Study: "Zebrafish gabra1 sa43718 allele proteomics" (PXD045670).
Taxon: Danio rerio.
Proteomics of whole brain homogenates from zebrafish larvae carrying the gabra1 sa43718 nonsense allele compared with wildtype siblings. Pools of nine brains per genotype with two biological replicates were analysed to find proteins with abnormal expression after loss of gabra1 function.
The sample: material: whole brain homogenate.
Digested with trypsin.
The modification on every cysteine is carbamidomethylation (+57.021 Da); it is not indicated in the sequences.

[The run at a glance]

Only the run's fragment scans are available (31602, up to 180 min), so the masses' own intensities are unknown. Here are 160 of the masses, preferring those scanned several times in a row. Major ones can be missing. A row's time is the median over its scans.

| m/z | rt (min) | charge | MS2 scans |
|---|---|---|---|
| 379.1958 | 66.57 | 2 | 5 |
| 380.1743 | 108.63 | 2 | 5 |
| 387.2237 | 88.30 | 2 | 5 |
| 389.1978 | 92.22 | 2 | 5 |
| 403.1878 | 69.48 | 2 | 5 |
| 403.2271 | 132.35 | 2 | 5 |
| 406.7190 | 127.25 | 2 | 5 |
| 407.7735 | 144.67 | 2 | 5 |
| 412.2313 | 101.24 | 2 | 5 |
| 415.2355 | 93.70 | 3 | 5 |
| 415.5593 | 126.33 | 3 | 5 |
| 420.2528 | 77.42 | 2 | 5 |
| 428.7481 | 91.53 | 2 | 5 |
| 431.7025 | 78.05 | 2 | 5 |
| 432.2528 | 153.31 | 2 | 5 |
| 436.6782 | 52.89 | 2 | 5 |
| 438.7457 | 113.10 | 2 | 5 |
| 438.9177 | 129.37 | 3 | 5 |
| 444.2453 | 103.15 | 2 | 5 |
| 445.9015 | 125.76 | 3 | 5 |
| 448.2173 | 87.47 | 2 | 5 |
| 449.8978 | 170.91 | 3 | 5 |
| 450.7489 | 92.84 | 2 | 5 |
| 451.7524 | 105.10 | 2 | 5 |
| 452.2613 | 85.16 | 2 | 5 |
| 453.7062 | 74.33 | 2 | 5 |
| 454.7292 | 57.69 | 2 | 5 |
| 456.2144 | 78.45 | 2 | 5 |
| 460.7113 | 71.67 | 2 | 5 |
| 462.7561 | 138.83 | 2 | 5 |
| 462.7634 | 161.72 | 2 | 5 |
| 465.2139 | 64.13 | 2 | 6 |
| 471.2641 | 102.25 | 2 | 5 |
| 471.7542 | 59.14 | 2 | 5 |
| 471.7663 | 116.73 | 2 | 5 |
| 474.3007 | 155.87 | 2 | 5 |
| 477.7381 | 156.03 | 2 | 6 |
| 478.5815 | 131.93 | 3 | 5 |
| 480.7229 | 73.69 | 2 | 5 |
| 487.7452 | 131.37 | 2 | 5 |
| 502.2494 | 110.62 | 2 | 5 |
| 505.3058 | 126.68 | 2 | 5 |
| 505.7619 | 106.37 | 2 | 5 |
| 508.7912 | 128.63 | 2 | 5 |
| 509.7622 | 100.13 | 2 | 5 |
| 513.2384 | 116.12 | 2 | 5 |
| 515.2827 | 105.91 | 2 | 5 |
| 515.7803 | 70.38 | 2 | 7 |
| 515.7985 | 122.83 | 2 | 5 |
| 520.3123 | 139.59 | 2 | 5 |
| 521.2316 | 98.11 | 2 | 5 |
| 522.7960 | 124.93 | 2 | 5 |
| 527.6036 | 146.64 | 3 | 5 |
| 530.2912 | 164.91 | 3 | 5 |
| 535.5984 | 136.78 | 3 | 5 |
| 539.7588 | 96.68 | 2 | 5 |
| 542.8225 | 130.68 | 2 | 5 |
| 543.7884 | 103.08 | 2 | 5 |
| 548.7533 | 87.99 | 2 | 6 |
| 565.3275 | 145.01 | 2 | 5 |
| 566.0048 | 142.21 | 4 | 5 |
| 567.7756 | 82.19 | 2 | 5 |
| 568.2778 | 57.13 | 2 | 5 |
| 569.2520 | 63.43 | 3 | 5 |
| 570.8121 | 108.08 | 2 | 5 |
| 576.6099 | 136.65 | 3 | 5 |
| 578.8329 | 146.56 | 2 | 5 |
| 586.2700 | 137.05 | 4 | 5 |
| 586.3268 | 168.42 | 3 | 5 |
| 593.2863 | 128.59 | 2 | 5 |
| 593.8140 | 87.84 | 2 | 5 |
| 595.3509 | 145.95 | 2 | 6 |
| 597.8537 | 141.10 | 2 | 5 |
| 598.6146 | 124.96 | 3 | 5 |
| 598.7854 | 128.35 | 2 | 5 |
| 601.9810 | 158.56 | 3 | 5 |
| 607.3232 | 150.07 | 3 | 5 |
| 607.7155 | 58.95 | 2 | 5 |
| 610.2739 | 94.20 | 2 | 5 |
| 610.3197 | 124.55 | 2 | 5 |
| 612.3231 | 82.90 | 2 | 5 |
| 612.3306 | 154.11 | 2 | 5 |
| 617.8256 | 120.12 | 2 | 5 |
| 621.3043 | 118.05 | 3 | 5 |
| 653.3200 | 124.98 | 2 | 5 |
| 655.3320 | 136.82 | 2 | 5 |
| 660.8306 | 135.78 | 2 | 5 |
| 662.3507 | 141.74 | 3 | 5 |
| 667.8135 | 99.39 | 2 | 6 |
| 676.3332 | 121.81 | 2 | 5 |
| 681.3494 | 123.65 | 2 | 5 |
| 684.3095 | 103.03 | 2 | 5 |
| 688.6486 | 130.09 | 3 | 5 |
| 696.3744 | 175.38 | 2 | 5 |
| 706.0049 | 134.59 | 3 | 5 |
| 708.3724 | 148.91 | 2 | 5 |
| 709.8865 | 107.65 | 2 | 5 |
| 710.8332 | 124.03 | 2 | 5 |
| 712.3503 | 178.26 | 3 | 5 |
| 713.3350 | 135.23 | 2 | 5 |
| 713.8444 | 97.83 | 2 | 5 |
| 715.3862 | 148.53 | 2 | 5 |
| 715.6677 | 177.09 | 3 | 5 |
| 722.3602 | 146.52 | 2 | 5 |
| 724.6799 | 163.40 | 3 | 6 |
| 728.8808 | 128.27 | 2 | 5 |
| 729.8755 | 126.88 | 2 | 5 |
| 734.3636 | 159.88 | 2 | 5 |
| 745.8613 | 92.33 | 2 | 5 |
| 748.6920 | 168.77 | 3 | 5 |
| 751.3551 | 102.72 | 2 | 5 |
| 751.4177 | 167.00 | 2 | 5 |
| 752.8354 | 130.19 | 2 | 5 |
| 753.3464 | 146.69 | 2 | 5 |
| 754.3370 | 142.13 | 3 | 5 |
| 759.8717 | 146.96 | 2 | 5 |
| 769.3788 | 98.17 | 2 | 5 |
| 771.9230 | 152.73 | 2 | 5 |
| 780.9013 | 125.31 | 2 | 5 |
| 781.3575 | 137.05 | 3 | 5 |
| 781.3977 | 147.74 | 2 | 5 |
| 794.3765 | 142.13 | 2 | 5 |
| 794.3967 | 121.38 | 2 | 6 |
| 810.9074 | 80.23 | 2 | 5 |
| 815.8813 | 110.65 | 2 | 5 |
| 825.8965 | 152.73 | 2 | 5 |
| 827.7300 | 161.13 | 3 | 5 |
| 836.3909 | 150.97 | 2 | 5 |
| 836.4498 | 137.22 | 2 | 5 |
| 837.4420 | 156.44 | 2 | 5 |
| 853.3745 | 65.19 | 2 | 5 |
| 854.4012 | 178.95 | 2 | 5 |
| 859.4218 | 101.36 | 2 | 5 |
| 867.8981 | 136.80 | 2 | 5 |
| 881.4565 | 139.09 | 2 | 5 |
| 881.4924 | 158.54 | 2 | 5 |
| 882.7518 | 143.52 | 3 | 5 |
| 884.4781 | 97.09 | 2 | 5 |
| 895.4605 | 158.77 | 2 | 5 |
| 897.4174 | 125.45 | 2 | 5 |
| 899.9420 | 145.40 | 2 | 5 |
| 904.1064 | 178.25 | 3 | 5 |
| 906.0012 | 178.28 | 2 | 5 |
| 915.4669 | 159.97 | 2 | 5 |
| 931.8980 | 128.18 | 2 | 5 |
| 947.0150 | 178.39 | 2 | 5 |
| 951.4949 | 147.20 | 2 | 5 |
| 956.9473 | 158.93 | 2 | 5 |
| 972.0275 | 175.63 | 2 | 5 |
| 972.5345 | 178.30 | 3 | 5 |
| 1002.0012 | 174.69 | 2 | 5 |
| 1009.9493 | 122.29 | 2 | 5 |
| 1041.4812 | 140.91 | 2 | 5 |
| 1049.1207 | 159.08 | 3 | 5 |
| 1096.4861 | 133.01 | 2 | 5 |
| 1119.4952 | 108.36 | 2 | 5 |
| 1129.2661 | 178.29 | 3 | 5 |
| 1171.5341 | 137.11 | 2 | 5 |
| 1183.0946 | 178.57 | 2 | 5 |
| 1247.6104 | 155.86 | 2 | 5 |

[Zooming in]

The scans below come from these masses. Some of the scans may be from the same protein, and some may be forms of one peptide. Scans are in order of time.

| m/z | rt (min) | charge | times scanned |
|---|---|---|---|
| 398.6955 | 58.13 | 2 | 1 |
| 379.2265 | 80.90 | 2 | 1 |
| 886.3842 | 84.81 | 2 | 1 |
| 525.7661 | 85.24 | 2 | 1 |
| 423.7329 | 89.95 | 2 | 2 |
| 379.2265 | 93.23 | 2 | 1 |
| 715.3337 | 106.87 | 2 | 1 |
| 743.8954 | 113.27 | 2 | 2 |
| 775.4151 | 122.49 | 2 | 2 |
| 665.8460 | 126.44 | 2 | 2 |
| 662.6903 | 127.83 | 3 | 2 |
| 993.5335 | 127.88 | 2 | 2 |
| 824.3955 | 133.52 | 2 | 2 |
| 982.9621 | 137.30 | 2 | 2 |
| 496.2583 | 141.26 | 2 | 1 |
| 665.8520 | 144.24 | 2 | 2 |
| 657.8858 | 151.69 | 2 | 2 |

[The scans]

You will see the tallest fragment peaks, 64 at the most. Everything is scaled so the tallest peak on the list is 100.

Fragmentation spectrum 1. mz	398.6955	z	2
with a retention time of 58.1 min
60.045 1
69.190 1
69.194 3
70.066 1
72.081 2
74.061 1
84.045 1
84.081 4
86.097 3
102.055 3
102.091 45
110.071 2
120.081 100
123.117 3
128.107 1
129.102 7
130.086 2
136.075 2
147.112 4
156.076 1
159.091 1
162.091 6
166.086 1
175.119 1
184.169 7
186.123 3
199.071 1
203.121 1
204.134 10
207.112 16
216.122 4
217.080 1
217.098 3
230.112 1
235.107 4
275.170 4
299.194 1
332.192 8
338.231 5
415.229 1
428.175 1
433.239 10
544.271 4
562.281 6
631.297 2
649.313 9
Shortlist:
  FSDDKGK [0.45]
  AYTEANK [0.10]
The evidence is split between these peptides.
From: Uncharacterized protein si:ch211-57f7.7 isoform X1 (si:ch211-57f7.7, A0AC58H2C8), if the peptide is right
Matched peaks for the first candidate: 147.11 [y1 +K], 204.13 [y2 +G], 562.28 [y5 +DDK], 649.31 [y6 +S], 235.11 [b2 +FS], 129.10 [y1-H2O], 130.09 [y1-NH3], 186.12 [y2-H2O], 544.27 [y5-H2O], 631.30 [y6-H2O], 217.10 [b2-H2O], 207.11 [a2], 60.05 [imm. S], 84.08 [imm. K-NH3], 120.08 [imm. F]

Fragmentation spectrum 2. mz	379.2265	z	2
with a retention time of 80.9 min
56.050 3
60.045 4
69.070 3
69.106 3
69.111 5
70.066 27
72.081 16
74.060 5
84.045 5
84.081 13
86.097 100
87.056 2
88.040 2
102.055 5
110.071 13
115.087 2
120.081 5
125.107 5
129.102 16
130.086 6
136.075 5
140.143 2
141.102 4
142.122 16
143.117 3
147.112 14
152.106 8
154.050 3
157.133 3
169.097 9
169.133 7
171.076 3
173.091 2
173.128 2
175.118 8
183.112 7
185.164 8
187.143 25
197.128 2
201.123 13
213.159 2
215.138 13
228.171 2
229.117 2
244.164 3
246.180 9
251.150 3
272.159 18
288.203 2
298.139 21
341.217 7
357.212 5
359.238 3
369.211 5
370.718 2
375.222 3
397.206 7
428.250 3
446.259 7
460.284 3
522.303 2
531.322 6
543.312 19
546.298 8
Shortlist:
  LTPAEVK [0.95]
From: Proteasome subunit alpha type (psma2a, Q4VBR8)
Matched peaks: 147.11 [y1 +K], 246.18 [y2 +V], 375.22 [y3 +E], 446.26 [y4 +A], 543.31 [y5 +P], 272.16 [y5^2], 215.14 [b2 +LT], 129.10 [y1-H2O], 130.09 [y1-NH3], 228.17 [y2-H2O], 357.21 [y3-H2O], 428.25 [y4-H2O], 197.13 [b2-H2O], 187.14 [a2], 141.10 [internal-PA-CO], 169.10 [internal-PA], 201.12 [internal-EV-CO], 229.12 [internal-EV], 298.14 [internal-PAE], 397.21 [internal-PAEV], 70.07 [imm. P], 72.08 [imm. V], 74.06 [imm. T], 84.05 [imm. E-H2O], 84.08 [imm. K-NH3], 86.10 [imm. L/I], 102.06 [imm. E]

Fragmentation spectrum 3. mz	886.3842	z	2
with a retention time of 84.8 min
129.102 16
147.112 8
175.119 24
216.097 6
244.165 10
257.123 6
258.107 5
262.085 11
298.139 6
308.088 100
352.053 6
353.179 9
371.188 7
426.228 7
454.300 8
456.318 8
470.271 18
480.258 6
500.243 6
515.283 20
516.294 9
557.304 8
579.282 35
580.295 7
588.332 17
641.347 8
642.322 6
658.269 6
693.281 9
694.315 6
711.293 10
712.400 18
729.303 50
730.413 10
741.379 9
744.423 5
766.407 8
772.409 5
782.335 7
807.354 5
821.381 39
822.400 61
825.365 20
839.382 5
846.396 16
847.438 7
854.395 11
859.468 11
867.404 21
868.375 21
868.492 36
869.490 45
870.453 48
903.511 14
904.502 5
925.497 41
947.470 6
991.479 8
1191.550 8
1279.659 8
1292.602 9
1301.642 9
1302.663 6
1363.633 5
Shortlist:
  M(+15.99)NM(+15.99)ATAESNNLSTNNK [0.90]
From: V-type proton ATPase subunit C 1-B (atp6v1c1b, Q5XIY6)
Matched peaks: 147.11 [y1 +K], 991.48 [y9], 1191.55 [y11 +AE], 1292.60 [y12 +T], 1363.63 [y13 +A], 262.09 [b2 +M(+15.99)N], 129.10 [y1-H2O]

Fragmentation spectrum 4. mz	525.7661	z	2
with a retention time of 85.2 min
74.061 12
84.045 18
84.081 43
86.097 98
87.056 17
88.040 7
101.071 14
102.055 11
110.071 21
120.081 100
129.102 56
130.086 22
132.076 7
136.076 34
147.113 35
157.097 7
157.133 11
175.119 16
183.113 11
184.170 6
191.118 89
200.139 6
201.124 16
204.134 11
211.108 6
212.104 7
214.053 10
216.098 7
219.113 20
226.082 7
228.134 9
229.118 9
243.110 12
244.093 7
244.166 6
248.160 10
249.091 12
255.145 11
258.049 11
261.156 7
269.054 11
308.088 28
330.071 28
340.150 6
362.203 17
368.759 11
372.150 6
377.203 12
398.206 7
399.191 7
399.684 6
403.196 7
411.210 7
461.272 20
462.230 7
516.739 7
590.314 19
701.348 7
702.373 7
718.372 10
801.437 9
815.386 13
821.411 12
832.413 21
Shortlist:
  AFNQEVNTK [0.99]
From: Flotillin-2a (flot2a, Q98TZ8)
Matched peaks: 147.11 [y1 +K], 248.16 [y2 +T], 362.20 [y3 +N], 461.27 [y4 +V], 590.31 [y5 +E], 718.37 [y6 +Q], 832.41 [y7 +N], 219.11 [b2 +AF], 129.10 [y1-H2O], 130.09 [y1-NH3], 701.35 [y6-NH3], 815.39 [y7-NH3], 191.12 [a2], 372.15 [internal-NQE], 74.06 [imm. T], 84.05 [imm. E-H2O], 84.08 [imm. K-NH3], 87.06 [imm. N], 101.07 [imm. Q], 102.06 [imm. E], 120.08 [imm. F]

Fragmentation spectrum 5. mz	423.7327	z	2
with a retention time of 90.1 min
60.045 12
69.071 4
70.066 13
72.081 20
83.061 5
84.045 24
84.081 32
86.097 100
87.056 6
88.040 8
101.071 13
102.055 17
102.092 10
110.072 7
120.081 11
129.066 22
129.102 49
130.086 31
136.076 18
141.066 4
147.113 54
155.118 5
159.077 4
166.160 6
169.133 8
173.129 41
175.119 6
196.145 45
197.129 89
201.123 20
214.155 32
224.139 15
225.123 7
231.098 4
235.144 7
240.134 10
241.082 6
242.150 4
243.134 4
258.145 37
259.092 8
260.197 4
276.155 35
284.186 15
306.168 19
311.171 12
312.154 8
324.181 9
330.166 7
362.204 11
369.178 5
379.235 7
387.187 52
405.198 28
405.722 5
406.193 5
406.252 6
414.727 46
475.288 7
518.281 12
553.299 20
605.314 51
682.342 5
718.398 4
Shortlist:
  QISIEEK [0.99]
From: Flotillin-2a (flot2a, Q98TZ8)
Matched peaks: 147.11 [y1 +K], 276.16 [y2 +E], 405.20 [y3 +E], 518.28 [y4 +I], 605.31 [y5 +S], 718.40 [y6 +I], 242.15 [b2 +QI], 129.10 [y1-H2O], 130.09 [y1-NH3], 258.15 [y2-H2O], 387.19 [y3-H2O], 224.14 [b2-H2O], 225.12 [b2-NH3], 311.17 [b3-H2O], 312.15 [b3-NH3], 553.30 [b5-H2O], 682.34 [b6-H2O], 101.07 [a1], 214.16 [a2], 414.73 [prec-H2O^2], 173.13 [internal-IS-CO], 201.12 [internal-IS], 231.10 [internal-EE-CO], 241.08 [internal-EE-H2O], 243.13 [internal-IE], 259.09 [internal-EE], 330.17 [internal-SIE], 60.05 [imm. S], 84.05 [imm. E-H2O], 84.08 [imm. K-NH3], 86.10 [imm. L/I], 102.06 [imm. E]

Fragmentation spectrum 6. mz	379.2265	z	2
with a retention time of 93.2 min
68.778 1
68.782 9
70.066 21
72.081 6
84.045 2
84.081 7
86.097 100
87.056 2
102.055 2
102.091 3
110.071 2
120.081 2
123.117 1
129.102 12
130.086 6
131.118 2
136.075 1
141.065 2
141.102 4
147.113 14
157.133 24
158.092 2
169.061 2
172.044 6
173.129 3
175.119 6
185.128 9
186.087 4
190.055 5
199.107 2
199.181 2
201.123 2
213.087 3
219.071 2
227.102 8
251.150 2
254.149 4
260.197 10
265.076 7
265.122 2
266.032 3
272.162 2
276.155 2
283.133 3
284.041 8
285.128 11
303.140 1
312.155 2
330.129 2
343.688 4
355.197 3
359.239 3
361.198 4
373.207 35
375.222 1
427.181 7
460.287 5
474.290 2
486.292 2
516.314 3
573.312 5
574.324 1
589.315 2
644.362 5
Shortlist:
  LASLPEK [0.85]
  LTPAEVK [0.10]
The evidence is split between these peptides.
Matched peaks for the first candidate: 147.11 [y1 +K], 276.16 [y2 +E], 373.21 [y3 +P], 486.29 [y4 +L], 644.36 [y6 +AS], 185.13 [b2 +LA], 272.16 [b3 +S], 129.10 [y1-H2O], 130.09 [y1-NH3], 355.20 [y3-H2O], 254.15 [b3-H2O], 157.13 [a2], 173.13 [internal-SL-CO], 199.11 [internal-PE-CO], 201.12 [internal-SL], 227.10 [internal-PE], 70.07 [imm. P], 84.05 [imm. E-H2O], 84.08 [imm. K-NH3], 86.10 [imm. L/I], 102.06 [imm. E]

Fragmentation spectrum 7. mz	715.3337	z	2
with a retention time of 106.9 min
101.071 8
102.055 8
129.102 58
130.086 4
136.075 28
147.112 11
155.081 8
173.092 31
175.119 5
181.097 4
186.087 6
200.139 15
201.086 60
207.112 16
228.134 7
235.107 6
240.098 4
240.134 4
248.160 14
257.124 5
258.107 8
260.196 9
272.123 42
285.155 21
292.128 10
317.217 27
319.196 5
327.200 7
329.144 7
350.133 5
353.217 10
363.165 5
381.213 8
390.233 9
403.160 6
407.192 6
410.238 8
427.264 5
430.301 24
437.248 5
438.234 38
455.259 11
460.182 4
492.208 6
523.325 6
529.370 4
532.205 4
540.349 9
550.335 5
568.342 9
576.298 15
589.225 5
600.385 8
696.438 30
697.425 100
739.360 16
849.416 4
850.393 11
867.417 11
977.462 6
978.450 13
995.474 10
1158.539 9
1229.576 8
Shortlist:
  AEAYQQYGEAAKT [0.99]
From: Flotillin-2a (flot2a, Q98TZ8)
Matched peaks: 248.16 [y2 +KT], 319.20 [y3 +A], 390.23 [y4 +A], 576.30 [y6 +GE], 739.36 [y7 +Y], 867.42 [y8 +Q], 995.47 [y9 +Q], 1158.54 [y10 +Y], 1229.58 [y11 +A], 201.09 [b2 +AE], 272.12 [b3 +A], 102.06 [y1-H2O], 850.39 [y8-NH3], 977.46 [y9-H2O], 978.45 [y9-NH3], 173.09 [a2], 240.10 [internal-GEA-H2O], 258.11 [internal-GEA], 329.14 [internal-GEAA], 350.13 [internal-YGE], 363.17 [internal-AYQ], 492.21 [internal-EAYQ], 101.07 [imm. Q], 136.08 [imm. Y]

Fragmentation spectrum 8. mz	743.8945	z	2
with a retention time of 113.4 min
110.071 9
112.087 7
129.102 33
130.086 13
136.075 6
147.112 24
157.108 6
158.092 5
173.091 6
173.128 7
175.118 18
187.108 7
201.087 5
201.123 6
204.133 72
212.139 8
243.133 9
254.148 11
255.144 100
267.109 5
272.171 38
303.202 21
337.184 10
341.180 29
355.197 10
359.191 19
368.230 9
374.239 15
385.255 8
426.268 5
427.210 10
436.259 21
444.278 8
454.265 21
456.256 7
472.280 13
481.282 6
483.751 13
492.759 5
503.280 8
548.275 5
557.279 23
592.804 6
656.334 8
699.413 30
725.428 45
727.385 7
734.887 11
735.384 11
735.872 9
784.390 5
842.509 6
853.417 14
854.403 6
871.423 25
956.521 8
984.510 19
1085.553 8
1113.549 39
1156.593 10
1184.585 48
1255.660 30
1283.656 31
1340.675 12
Shortlist:
  RIGEAEAGSIEAVGK [0.99]
From: Flotillin-2a (flot2a, Q98TZ8)
Matched peaks: 147.11 [y1 +K], 204.13 [y2 +G], 303.20 [y3 +V], 374.24 [y4 +A], 503.28 [y5 +E], 456.26 [b4], 656.33 [b6 +AE], 784.39 [b8 +AG], 871.42 [b9 +S], 984.51 [b10 +I], 492.76 [b10^2], 1113.55 [b11 +E], 557.28 [b11^2], 1184.59 [b12 +A], 1283.66 [b13 +V], 1340.68 [b14 +G], 129.10 [y1-H2O], 130.09 [y1-NH3], 187.11 [y2-NH3], 853.42 [b9-H2O], 854.40 [b9-NH3], 427.21 [b9-H2O^2], 483.75 [b10-H2O^2], 548.28 [b11-H2O^2], 1085.55 [a11], 1156.59 [a12], 1255.66 [a13], 734.89 [prec-H2O^2], 735.38 [prec-NH3^2], 173.09 [internal-EA-CO], 173.13 [internal-SI-CO], 201.09 [internal-EA], 201.12 [internal-SI], 243.13 [internal-IE], 112.09 [imm. R-NH3]

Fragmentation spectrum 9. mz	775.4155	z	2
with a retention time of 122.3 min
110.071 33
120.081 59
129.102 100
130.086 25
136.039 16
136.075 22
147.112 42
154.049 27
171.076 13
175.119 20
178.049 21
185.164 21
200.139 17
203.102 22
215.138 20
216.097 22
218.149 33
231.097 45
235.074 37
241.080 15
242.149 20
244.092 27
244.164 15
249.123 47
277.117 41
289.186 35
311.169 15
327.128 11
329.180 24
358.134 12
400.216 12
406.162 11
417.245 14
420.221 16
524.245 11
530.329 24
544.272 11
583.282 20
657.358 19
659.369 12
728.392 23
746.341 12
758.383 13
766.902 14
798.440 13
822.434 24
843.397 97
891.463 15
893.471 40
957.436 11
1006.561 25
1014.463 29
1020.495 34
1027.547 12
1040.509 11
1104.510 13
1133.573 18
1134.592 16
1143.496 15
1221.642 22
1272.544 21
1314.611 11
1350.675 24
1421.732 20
Shortlist:
  KAESQLAYELQAAK [0.99]
From: a variant or close relative of Flotillin-2a (flot2a, Q98TZ8)
Matched peaks: 147.11 [y1 +K], 218.15 [y2 +A], 289.19 [y3 +A], 417.25 [y4 +Q], 530.33 [y5 +L], 659.37 [y6 +E], 822.43 [y7 +Y], 893.47 [y8 +A], 1006.56 [y9 +L], 1221.64 [y11 +SQ], 1350.68 [y12 +E], 1421.73 [y13 +A], 200.14 [b2 +KA], 329.18 [b3 +E], 544.27 [b5 +SQ], 657.36 [b6 +L], 728.39 [b7 +A], 891.46 [b8 +Y], 1020.50 [b9 +E], 1133.57 [b10 +L], 129.10 [y1-H2O], 130.09 [y1-NH3], 400.22 [y4-NH3], 311.17 [b3-H2O], 766.90 [prec-NH3^2], 136.08 [imm. Y]

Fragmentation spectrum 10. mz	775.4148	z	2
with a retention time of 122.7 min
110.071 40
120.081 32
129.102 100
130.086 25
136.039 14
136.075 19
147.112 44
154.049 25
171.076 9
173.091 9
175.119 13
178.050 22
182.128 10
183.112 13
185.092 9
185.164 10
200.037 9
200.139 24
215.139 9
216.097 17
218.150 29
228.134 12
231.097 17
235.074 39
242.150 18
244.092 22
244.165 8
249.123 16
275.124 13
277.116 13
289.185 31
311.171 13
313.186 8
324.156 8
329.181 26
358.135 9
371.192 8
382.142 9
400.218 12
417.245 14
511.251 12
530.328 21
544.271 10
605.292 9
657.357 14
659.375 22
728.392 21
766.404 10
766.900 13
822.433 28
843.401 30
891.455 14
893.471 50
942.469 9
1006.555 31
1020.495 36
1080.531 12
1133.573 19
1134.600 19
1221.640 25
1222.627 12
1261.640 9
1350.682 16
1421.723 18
The same precursor as scan 9 and at about the same time. Recurring here: scan 9's y5, y6, y7, y8, y9, y11, y12 and y13.
Shortlist:
  KAESQLAYELQAAK [0.99]
From: a variant or close relative of Flotillin-2a (flot2a, Q98TZ8)
Matched peaks: 147.11 [y1 +K], 218.15 [y2 +A], 289.19 [y3 +A], 417.25 [y4 +Q], 530.33 [y5 +L], 659.38 [y6 +E], 822.43 [y7 +Y], 893.47 [y8 +A], 1006.56 [y9 +L], 1221.64 [y11 +SQ], 1350.68 [y12 +E], 1421.72 [y13 +A], 200.14 [b2 +KA], 329.18 [b3 +E], 544.27 [b5 +SQ], 657.36 [b6 +L], 728.39 [b7 +A], 891.46 [b8 +Y], 1020.50 [b9 +E], 1133.57 [b10 +L], 1261.64 [b11 +Q], 129.10 [y1-H2O], 130.09 [y1-NH3], 400.22 [y4-NH3], 182.13 [b2-H2O], 183.11 [b2-NH3], 311.17 [b3-H2O], 766.40 [prec-H2O^2], 766.90 [prec-NH3^2], 216.10 [internal-SQ], 242.15 [internal-QL], 313.19 [internal-QLA], 371.19 [internal-ELQ], 136.08 [imm. Y]

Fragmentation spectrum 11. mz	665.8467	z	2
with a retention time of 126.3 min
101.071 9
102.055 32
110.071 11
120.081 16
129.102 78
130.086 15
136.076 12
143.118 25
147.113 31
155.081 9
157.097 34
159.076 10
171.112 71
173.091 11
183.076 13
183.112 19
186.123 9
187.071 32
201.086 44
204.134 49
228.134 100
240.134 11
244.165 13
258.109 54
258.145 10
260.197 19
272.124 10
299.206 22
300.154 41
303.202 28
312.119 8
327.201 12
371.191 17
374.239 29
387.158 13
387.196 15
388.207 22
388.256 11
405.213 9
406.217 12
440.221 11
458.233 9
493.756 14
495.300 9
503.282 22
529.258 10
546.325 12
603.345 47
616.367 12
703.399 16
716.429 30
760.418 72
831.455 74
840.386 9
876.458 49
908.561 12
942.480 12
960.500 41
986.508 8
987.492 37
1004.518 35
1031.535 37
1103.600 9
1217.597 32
Relative to scan 8, the neutral mass is about 156.10 Da lighter. Shared peaks include that scan's y1, y2, y3, y4 and y5. Shifted by that mass: scan 8's b4 to 300.15 (b3 here).
Shortlist:
  IGEAEAGSIEAVGK [0.99]
From: Flotillin-2a (flot2a, Q98TZ8)
Matched peaks: 147.11 [y1 +K], 204.13 [y2 +G], 303.20 [y3 +V], 374.24 [y4 +A], 503.28 [y5 +E], 616.37 [y6 +I], 703.40 [y7 +S], 760.42 [y8 +G], 831.46 [y9 +A], 960.50 [y10 +E], 1031.54 [y11 +A], 1217.60 [y13 +GE], 171.11 [b2 +IG], 300.15 [b3 +E], 371.19 [b4 +A], 129.10 [y1-H2O], 130.09 [y1-NH3], 186.12 [y2-H2O], 942.48 [y10-H2O], 143.12 [a2], 228.13 [internal-AVG], 240.13 [internal-GSI-H2O], 258.11 [internal-GEA], 258.15 [internal-GSI], 272.12 [internal-AEA], 102.06 [imm. E]

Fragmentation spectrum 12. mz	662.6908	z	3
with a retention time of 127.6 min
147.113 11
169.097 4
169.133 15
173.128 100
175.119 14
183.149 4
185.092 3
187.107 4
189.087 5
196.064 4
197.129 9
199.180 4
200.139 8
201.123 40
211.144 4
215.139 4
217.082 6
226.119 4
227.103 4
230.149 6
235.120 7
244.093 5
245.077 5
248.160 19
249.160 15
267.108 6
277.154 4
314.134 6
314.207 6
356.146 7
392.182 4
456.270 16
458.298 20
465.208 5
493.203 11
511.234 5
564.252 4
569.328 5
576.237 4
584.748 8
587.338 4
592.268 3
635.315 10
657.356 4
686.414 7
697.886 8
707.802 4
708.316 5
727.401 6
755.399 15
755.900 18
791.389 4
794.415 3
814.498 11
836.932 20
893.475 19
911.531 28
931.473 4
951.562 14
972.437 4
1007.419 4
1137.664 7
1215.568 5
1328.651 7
Shortlist:
  SILYDEQSVHKVEPITK [0.99]
From: Proteasome subunit alpha type (psma2a, Q4VBR8)
Matched peaks: 147.11 [y1 +K], 248.16 [y2 +T], 458.30 [y4 +PI], 587.34 [y5 +E], 686.41 [y6 +V], 814.50 [y7 +K], 951.56 [y8 +H], 1137.66 [y10 +SV], 697.89 [y12^2 +EQ], 755.40 [y13^2 +D], 836.93 [y14^2 +Y], 893.48 [y15^2 +L], 201.12 [b2 +SI], 314.21 [b3 +L], 230.15 [y2-H2O], 173.13 [a2], 169.10 [internal-SV-H2O], 183.15 [internal-PI-CO], 187.11 [internal-SV], 197.13 [internal-IT-H2O], 211.14 [internal-PI], 215.14 [internal-IT], 217.08 [internal-DE-CO], 227.10 [internal-EP], 245.08 [internal-DE], 249.16 [internal-LY-CO], 277.15 [internal-LY], 392.18 [internal-LYD], 755.90 [y13^2 M+1]

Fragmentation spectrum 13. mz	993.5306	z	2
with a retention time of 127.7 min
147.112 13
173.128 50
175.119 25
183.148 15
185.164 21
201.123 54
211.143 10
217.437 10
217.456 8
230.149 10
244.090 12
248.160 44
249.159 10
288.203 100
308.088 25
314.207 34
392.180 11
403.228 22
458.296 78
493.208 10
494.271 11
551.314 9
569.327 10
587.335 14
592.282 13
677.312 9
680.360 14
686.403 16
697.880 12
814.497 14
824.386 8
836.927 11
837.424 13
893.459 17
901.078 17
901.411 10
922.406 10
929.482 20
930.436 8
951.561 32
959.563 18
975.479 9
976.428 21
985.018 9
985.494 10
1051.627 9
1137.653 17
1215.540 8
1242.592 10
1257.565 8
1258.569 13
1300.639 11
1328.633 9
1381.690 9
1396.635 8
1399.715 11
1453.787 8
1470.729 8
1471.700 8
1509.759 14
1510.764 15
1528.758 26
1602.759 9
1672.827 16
The same neutral mass as scan 12, in a different charge state and at about the same time. Recurring here: scan 12's y5, y6, y7, y8, y10, y12^2, y14^2 and y15^2.
Shortlist:
  SILYDEQSVHKVEPITK [0.99]
From: Proteasome subunit alpha type (psma2a, Q4VBR8)
Matched peaks: 147.11 [y1 +K], 248.16 [y2 +T], 458.30 [y4 +PI], 587.34 [y5 +E], 686.40 [y6 +V], 814.50 [y7 +K], 951.56 [y8 +H], 1137.65 [y10 +SV], 569.33 [y10^2], 697.88 [y12^2 +EQ], 1509.76 [y13 +D], 1672.83 [y14 +Y], 836.93 [y14^2], 893.46 [y15^2 +L], 201.12 [b2 +SI], 314.21 [b3 +L], 592.28 [b5 +YD], 1300.64 [b11], 1399.72 [b12 +V], 1528.76 [b13 +E], 230.15 [y2-H2O], 1381.69 [b12-H2O], 1510.76 [b13-H2O], 173.13 [a2], 985.02 [prec-NH3^2], 183.15 [internal-PI-CO], 211.14 [internal-PI], 392.18 [internal-LYD], 494.27 [internal-HKVE], 837.42 [y14^2 M+1]

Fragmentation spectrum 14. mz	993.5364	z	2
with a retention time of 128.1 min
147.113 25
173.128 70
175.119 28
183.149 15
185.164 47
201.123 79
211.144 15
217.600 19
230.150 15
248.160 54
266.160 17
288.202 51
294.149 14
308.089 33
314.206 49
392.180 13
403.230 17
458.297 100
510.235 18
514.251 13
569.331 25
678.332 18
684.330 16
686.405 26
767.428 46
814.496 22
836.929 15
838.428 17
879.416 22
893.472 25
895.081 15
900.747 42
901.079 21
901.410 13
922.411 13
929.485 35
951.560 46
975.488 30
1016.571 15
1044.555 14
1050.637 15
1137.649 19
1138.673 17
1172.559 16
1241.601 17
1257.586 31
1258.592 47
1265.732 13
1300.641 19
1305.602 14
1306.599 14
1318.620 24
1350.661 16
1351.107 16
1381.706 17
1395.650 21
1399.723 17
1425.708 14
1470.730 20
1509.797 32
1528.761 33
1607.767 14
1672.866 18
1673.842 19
The same neutral mass as scan 12, at another charge and at about the same time. The peaks in common include that scan's y2, y4, y6, y7, y8, y10, y14^2 and y15^2.
Shortlist:
  SILYDEQSVHKVEPITK [0.99]
From: Proteasome subunit alpha type (psma2a, Q4VBR8)
Matched peaks: 147.11 [y1 +K], 248.16 [y2 +T], 458.30 [y4 +PI], 686.41 [y6 +VE], 814.50 [y7 +K], 951.56 [y8 +H], 1050.64 [y9 +V], 1137.65 [y10 +S], 569.33 [y10^2], 1265.73 [y11 +Q], 1509.80 [y13 +DE], 1672.87 [y14 +Y], 836.93 [y14^2], 893.47 [y15^2 +L], 201.12 [b2 +SI], 314.21 [b3 +L], 1172.56 [b10], 1300.64 [b11 +K], 1399.72 [b12 +V], 1528.76 [b13 +E], 230.15 [y2-H2O], 1381.71 [b12-H2O], 173.13 [a2], 183.15 [internal-PI-CO], 211.14 [internal-PI], 266.16 [internal-HK], 392.18 [internal-LYD]

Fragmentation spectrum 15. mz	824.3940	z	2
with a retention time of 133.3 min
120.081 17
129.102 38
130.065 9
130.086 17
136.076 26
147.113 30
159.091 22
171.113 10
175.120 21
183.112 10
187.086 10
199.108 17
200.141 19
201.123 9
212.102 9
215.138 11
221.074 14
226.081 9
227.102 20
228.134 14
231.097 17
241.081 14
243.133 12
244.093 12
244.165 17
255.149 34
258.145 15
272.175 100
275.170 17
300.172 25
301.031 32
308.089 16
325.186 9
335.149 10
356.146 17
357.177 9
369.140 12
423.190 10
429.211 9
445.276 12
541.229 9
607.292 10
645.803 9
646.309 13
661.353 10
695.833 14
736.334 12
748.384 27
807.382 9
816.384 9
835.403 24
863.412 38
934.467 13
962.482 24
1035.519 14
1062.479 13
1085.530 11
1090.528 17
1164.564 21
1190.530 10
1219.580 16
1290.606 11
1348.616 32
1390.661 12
Shortlist:
  WIEEQVDSSEAVQK [0.99]
From: Histone-lysine N-methyltransferase SETDB1-B (setdb1b, Q08BR4)
Matched peaks: 147.11 [y1 +K], 275.17 [y2 +Q], 445.28 [y4 +AV], 661.35 [y6 +SE], 748.38 [y7 +S], 863.41 [y8 +D], 962.48 [y9 +V], 1090.53 [y10 +Q], 1219.58 [y11 +E], 1348.62 [y12 +E], 300.17 [b2 +WI], 429.21 [b3 +E], 129.10 [y1-H2O], 130.09 [y1-NH3], 258.15 [y2-NH3], 272.18 [a2], 357.18 [internal-EQV], 159.09 [imm. W]
Probably co-isolated: EEPEETVVEETTEK (2+), giving 356.15 [b3], 607.29 [y5], 736.33 [y6], 835.40 [y7], 934.47 [y8], 1035.52 [y9], 1164.56 [y10], 1390.66 [y12]

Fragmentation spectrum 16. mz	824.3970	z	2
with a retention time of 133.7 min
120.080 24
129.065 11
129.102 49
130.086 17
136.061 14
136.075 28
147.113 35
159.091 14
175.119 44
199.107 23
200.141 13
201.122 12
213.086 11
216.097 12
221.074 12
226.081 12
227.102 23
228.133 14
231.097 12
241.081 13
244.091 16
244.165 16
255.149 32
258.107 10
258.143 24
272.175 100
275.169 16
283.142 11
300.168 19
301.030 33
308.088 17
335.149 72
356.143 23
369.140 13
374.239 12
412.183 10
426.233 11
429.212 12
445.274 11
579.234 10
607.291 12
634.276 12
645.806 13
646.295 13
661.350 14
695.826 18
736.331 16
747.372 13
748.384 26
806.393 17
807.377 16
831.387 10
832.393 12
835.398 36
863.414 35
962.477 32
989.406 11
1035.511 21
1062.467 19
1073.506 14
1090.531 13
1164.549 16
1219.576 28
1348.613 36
Same precursor as scan 15 and at about the same time. The peaks in common include that scan's y4, y6, y7, y8, y9, y10, y11 and y12.
Shortlist:
  WIEEQVDSSEAVQK [0.99]
From: Histone-lysine N-methyltransferase SETDB1-B (setdb1b, Q08BR4)
Matched peaks: 147.11 [y1 +K], 275.17 [y2 +Q], 374.24 [y3 +V], 445.27 [y4 +A], 661.35 [y6 +SE], 748.38 [y7 +S], 863.41 [y8 +D], 962.48 [y9 +V], 1090.53 [y10 +Q], 1219.58 [y11 +E], 1348.61 [y12 +E], 300.17 [b2 +WI], 429.21 [b3 +E], 129.10 [y1-H2O], 130.09 [y1-NH3], 258.14 [y2-NH3], 1073.51 [y10-NH3], 272.18 [a2], 159.09 [imm. W]
Probably co-isolated: EEPEETVVEETTEK (2+), giving 356.14 [b3], 607.29 [y5], 736.33 [y6], 835.40 [y7], 1035.51 [y9]

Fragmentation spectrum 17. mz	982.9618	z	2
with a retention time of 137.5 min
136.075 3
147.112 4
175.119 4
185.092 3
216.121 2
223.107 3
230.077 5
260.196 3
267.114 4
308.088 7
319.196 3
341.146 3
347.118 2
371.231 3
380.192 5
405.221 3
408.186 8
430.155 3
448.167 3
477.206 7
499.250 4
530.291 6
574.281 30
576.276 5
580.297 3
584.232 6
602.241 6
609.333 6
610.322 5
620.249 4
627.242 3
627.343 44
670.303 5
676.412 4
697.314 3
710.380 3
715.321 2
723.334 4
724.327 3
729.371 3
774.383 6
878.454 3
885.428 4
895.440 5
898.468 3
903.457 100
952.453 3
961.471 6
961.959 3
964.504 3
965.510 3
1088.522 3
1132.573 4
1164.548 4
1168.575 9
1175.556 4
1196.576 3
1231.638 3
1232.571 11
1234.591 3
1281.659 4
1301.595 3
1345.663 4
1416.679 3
Shortlist:
  SGSDTTALGSWQM(+15.99)PPANTK [0.90]
From: Si:dkey-251i10.2 (si:dkey-251i10.2, A2CEY7)
Matched peaks: 147.11 [y1 +K], 530.29 [y5], 627.34 [y6 +P], 774.38 [y7 +M(+15.99)], 1088.52 [y9 +WQ], 1175.56 [y10 +S], 1232.57 [y11 +G], 1345.66 [y12 +L], 1416.68 [y13 +A], 347.12 [b4], 448.17 [b5 +T], 620.25 [b7 +TA], 609.33 [y6-H2O], 610.32 [y6-NH3], 710.38 [y7-CH4SO], 1168.58 [y11-CH4SO], 1281.66 [y12-CH4SO], 430.16 [b5-H2O], 602.24 [b7-H2O], 715.32 [b8-H2O], 380.19 [internal-PPAN]

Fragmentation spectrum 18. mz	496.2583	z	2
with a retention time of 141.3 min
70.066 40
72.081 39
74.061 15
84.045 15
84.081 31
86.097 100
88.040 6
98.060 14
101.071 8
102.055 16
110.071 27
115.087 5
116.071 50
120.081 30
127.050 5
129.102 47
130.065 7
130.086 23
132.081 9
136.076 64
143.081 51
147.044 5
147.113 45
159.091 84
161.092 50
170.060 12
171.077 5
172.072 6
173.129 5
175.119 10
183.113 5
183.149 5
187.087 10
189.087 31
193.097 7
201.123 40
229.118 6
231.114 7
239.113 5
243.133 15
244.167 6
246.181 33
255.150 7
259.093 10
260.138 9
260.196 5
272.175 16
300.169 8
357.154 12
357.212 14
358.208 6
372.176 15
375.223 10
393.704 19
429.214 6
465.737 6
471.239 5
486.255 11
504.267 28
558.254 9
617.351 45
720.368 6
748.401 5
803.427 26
Shortlist:
  STWLEEVK [0.99]
From: Aspartate aminotransferase (got2b, Q7ZWF5)
Matched peaks: 147.11 [y1 +K], 246.18 [y2 +V], 375.22 [y3 +E], 504.27 [y4 +E], 617.35 [y5 +L], 803.43 [y6 +W], 189.09 [b2 +ST], 129.10 [y1-H2O], 130.09 [y1-NH3], 357.21 [y3-H2O], 486.26 [y4-H2O], 393.70 [y6-NH3^2], 171.08 [b2-H2O], 357.15 [b3-H2O], 161.09 [a2], 201.12 [internal-EV-CO], 229.12 [internal-EV], 243.13 [internal-LE], 259.09 [internal-EE], 272.18 [internal-WL-CO], 300.17 [internal-WL], 372.18 [internal-LEE], 429.21 [internal-WLE], 558.25 [internal-WLEE], 72.08 [imm. V], 74.06 [imm. T], 84.05 [imm. E-H2O], 84.08 [imm. K-NH3], 86.10 [imm. L/I], 102.06 [imm. E], 159.09 [imm. W]

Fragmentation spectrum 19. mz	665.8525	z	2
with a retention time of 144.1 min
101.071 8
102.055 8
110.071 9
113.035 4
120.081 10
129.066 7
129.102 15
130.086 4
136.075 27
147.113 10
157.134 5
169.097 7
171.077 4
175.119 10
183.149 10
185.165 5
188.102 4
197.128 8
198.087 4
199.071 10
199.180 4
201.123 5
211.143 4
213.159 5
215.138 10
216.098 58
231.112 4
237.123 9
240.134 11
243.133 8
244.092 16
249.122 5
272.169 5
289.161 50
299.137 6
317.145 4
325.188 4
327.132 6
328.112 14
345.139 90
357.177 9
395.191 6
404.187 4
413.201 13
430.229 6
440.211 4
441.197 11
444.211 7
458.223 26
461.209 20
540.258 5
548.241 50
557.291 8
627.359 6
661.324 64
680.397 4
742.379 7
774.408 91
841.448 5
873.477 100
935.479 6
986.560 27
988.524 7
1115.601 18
Shortlist:
  TNEIVILSGDGGR [0.99]
From: Flotillin-2a (flot2a, Q98TZ8)
Matched peaks: 175.12 [y1 +R], 289.16 [y3 +GG], 404.19 [y4 +D], 461.21 [y5 +G], 548.24 [y6 +S], 661.32 [y7 +L], 774.41 [y8 +I], 873.48 [y9 +V], 986.56 [y10 +I], 1115.60 [y11 +E], 216.10 [b2 +TN], 345.14 [b3 +E], 458.22 [b4 +I], 557.29 [b5 +V], 198.09 [b2-H2O], 199.07 [b2-NH3], 327.13 [b3-H2O], 328.11 [b3-NH3], 440.21 [b4-H2O], 441.20 [b4-NH3], 188.10 [a2], 317.15 [a3], 430.23 [a4], 185.17 [internal-IV-CO], 201.12 [internal-LS], 213.16 [internal-IV], 243.13 [internal-EI], 244.09 [internal-NE], 357.18 [internal-NEI], 102.06 [imm. E]
Probably co-isolated: LTQFVDGQGLPR (2+), giving 215.14 [b2], 272.17 [y2], 627.36 [y6], 742.38 [y7], 841.45 [y8], 988.52 [y9]

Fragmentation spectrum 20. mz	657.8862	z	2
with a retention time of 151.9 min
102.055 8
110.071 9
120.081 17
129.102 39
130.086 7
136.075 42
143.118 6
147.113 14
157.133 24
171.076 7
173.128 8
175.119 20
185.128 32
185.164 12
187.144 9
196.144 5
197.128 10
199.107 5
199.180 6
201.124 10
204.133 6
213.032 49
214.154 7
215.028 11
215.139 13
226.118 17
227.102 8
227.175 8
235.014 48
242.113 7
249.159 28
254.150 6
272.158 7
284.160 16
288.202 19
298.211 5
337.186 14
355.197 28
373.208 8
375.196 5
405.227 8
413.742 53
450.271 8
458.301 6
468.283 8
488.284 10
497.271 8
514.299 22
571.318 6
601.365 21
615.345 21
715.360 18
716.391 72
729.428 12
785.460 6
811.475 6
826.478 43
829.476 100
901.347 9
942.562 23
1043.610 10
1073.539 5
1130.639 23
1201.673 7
Shortlist:
  IASTILTTPELR [0.99]
From: Aspartate aminotransferase (got2b, Q7ZWF5)
Matched peaks: 175.12 [y1 +R], 288.20 [y2 +L], 514.30 [y4 +PE], 615.35 [y5 +T], 716.39 [y6 +T], 829.48 [y7 +L], 942.56 [y8 +I], 1043.61 [y9 +T], 1130.64 [y10 +S], 1201.67 [y11 +A], 185.13 [b2 +IA], 272.16 [b3 +S], 373.21 [b4 +T], 497.27 [y4-NH3], 254.15 [b3-H2O], 355.20 [b4-H2O], 468.28 [b5-H2O], 157.13 [a2], 187.14 [internal-TI-CO], 197.13 [internal-TI-H2O], 199.11 [internal-TP], 199.18 [internal-IL-CO], 215.14 [internal-TI], 227.10 [internal-PE], 227.18 [internal-IL], 102.06 [imm. E]

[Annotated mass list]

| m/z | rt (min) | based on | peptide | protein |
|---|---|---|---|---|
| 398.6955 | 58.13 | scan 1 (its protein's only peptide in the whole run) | FSDDKGK (only a guess) | si:ch211-57f7.7, if the peptide is right (rests on one peptide) |
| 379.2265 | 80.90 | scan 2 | LTPAEVK | psma2a |
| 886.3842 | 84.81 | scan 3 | M(+15.99)NM(+15.99)ATAESNNLSTNNK | atp6v1c1b |
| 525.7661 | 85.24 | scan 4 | AFNQEVNTK | flot2a |
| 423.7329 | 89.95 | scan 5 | QISIEEK | flot2a |
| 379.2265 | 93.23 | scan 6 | LASLPEK | - |
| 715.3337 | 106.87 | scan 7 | AEAYQQYGEAAKT | flot2a |
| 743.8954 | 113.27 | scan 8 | RIGEAEAGSIEAVGK | flot2a |
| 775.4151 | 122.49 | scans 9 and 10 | KAESQLAYELQAAK | a variant or close relative of flot2a |
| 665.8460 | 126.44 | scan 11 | IGEAEAGSIEAVGK | flot2a |
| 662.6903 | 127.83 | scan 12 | SILYDEQSVHKVEPITK | psma2a |
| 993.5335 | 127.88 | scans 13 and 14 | SILYDEQSVHKVEPITK | psma2a |
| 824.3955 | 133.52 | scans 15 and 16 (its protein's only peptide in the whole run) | WIEEQVDSSEAVQK | setdb1b (rests on one peptide) |
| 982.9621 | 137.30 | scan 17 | SGSDTTALGSWQM(+15.99)PPANTK | si:dkey-251i10.2 |
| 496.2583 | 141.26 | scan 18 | STWLEEVK | got2b |
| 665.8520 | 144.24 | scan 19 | TNEIVILSGDGGR | flot2a |
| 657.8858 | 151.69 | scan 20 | IASTILTTPELR | got2b |

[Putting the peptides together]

- Scans 2, 12, 13 and 14: 2 peptides of Proteasome subunit alpha type (psma2a, Q4VBR8). These scans cover residues 54-70 and 221-227 of its 234 residues.
- Scans 4, 5, 7, 8, 9, 10, 11 and 19: 7 peptides of Flotillin-2a (flot2a, Q98TZ8) or of its close relatives.
- Scans 18 and 20: 2 peptides of Aspartate aminotransferase (got2b, Q7ZWF5). These scans cover residues 324-343 of its 428 residues.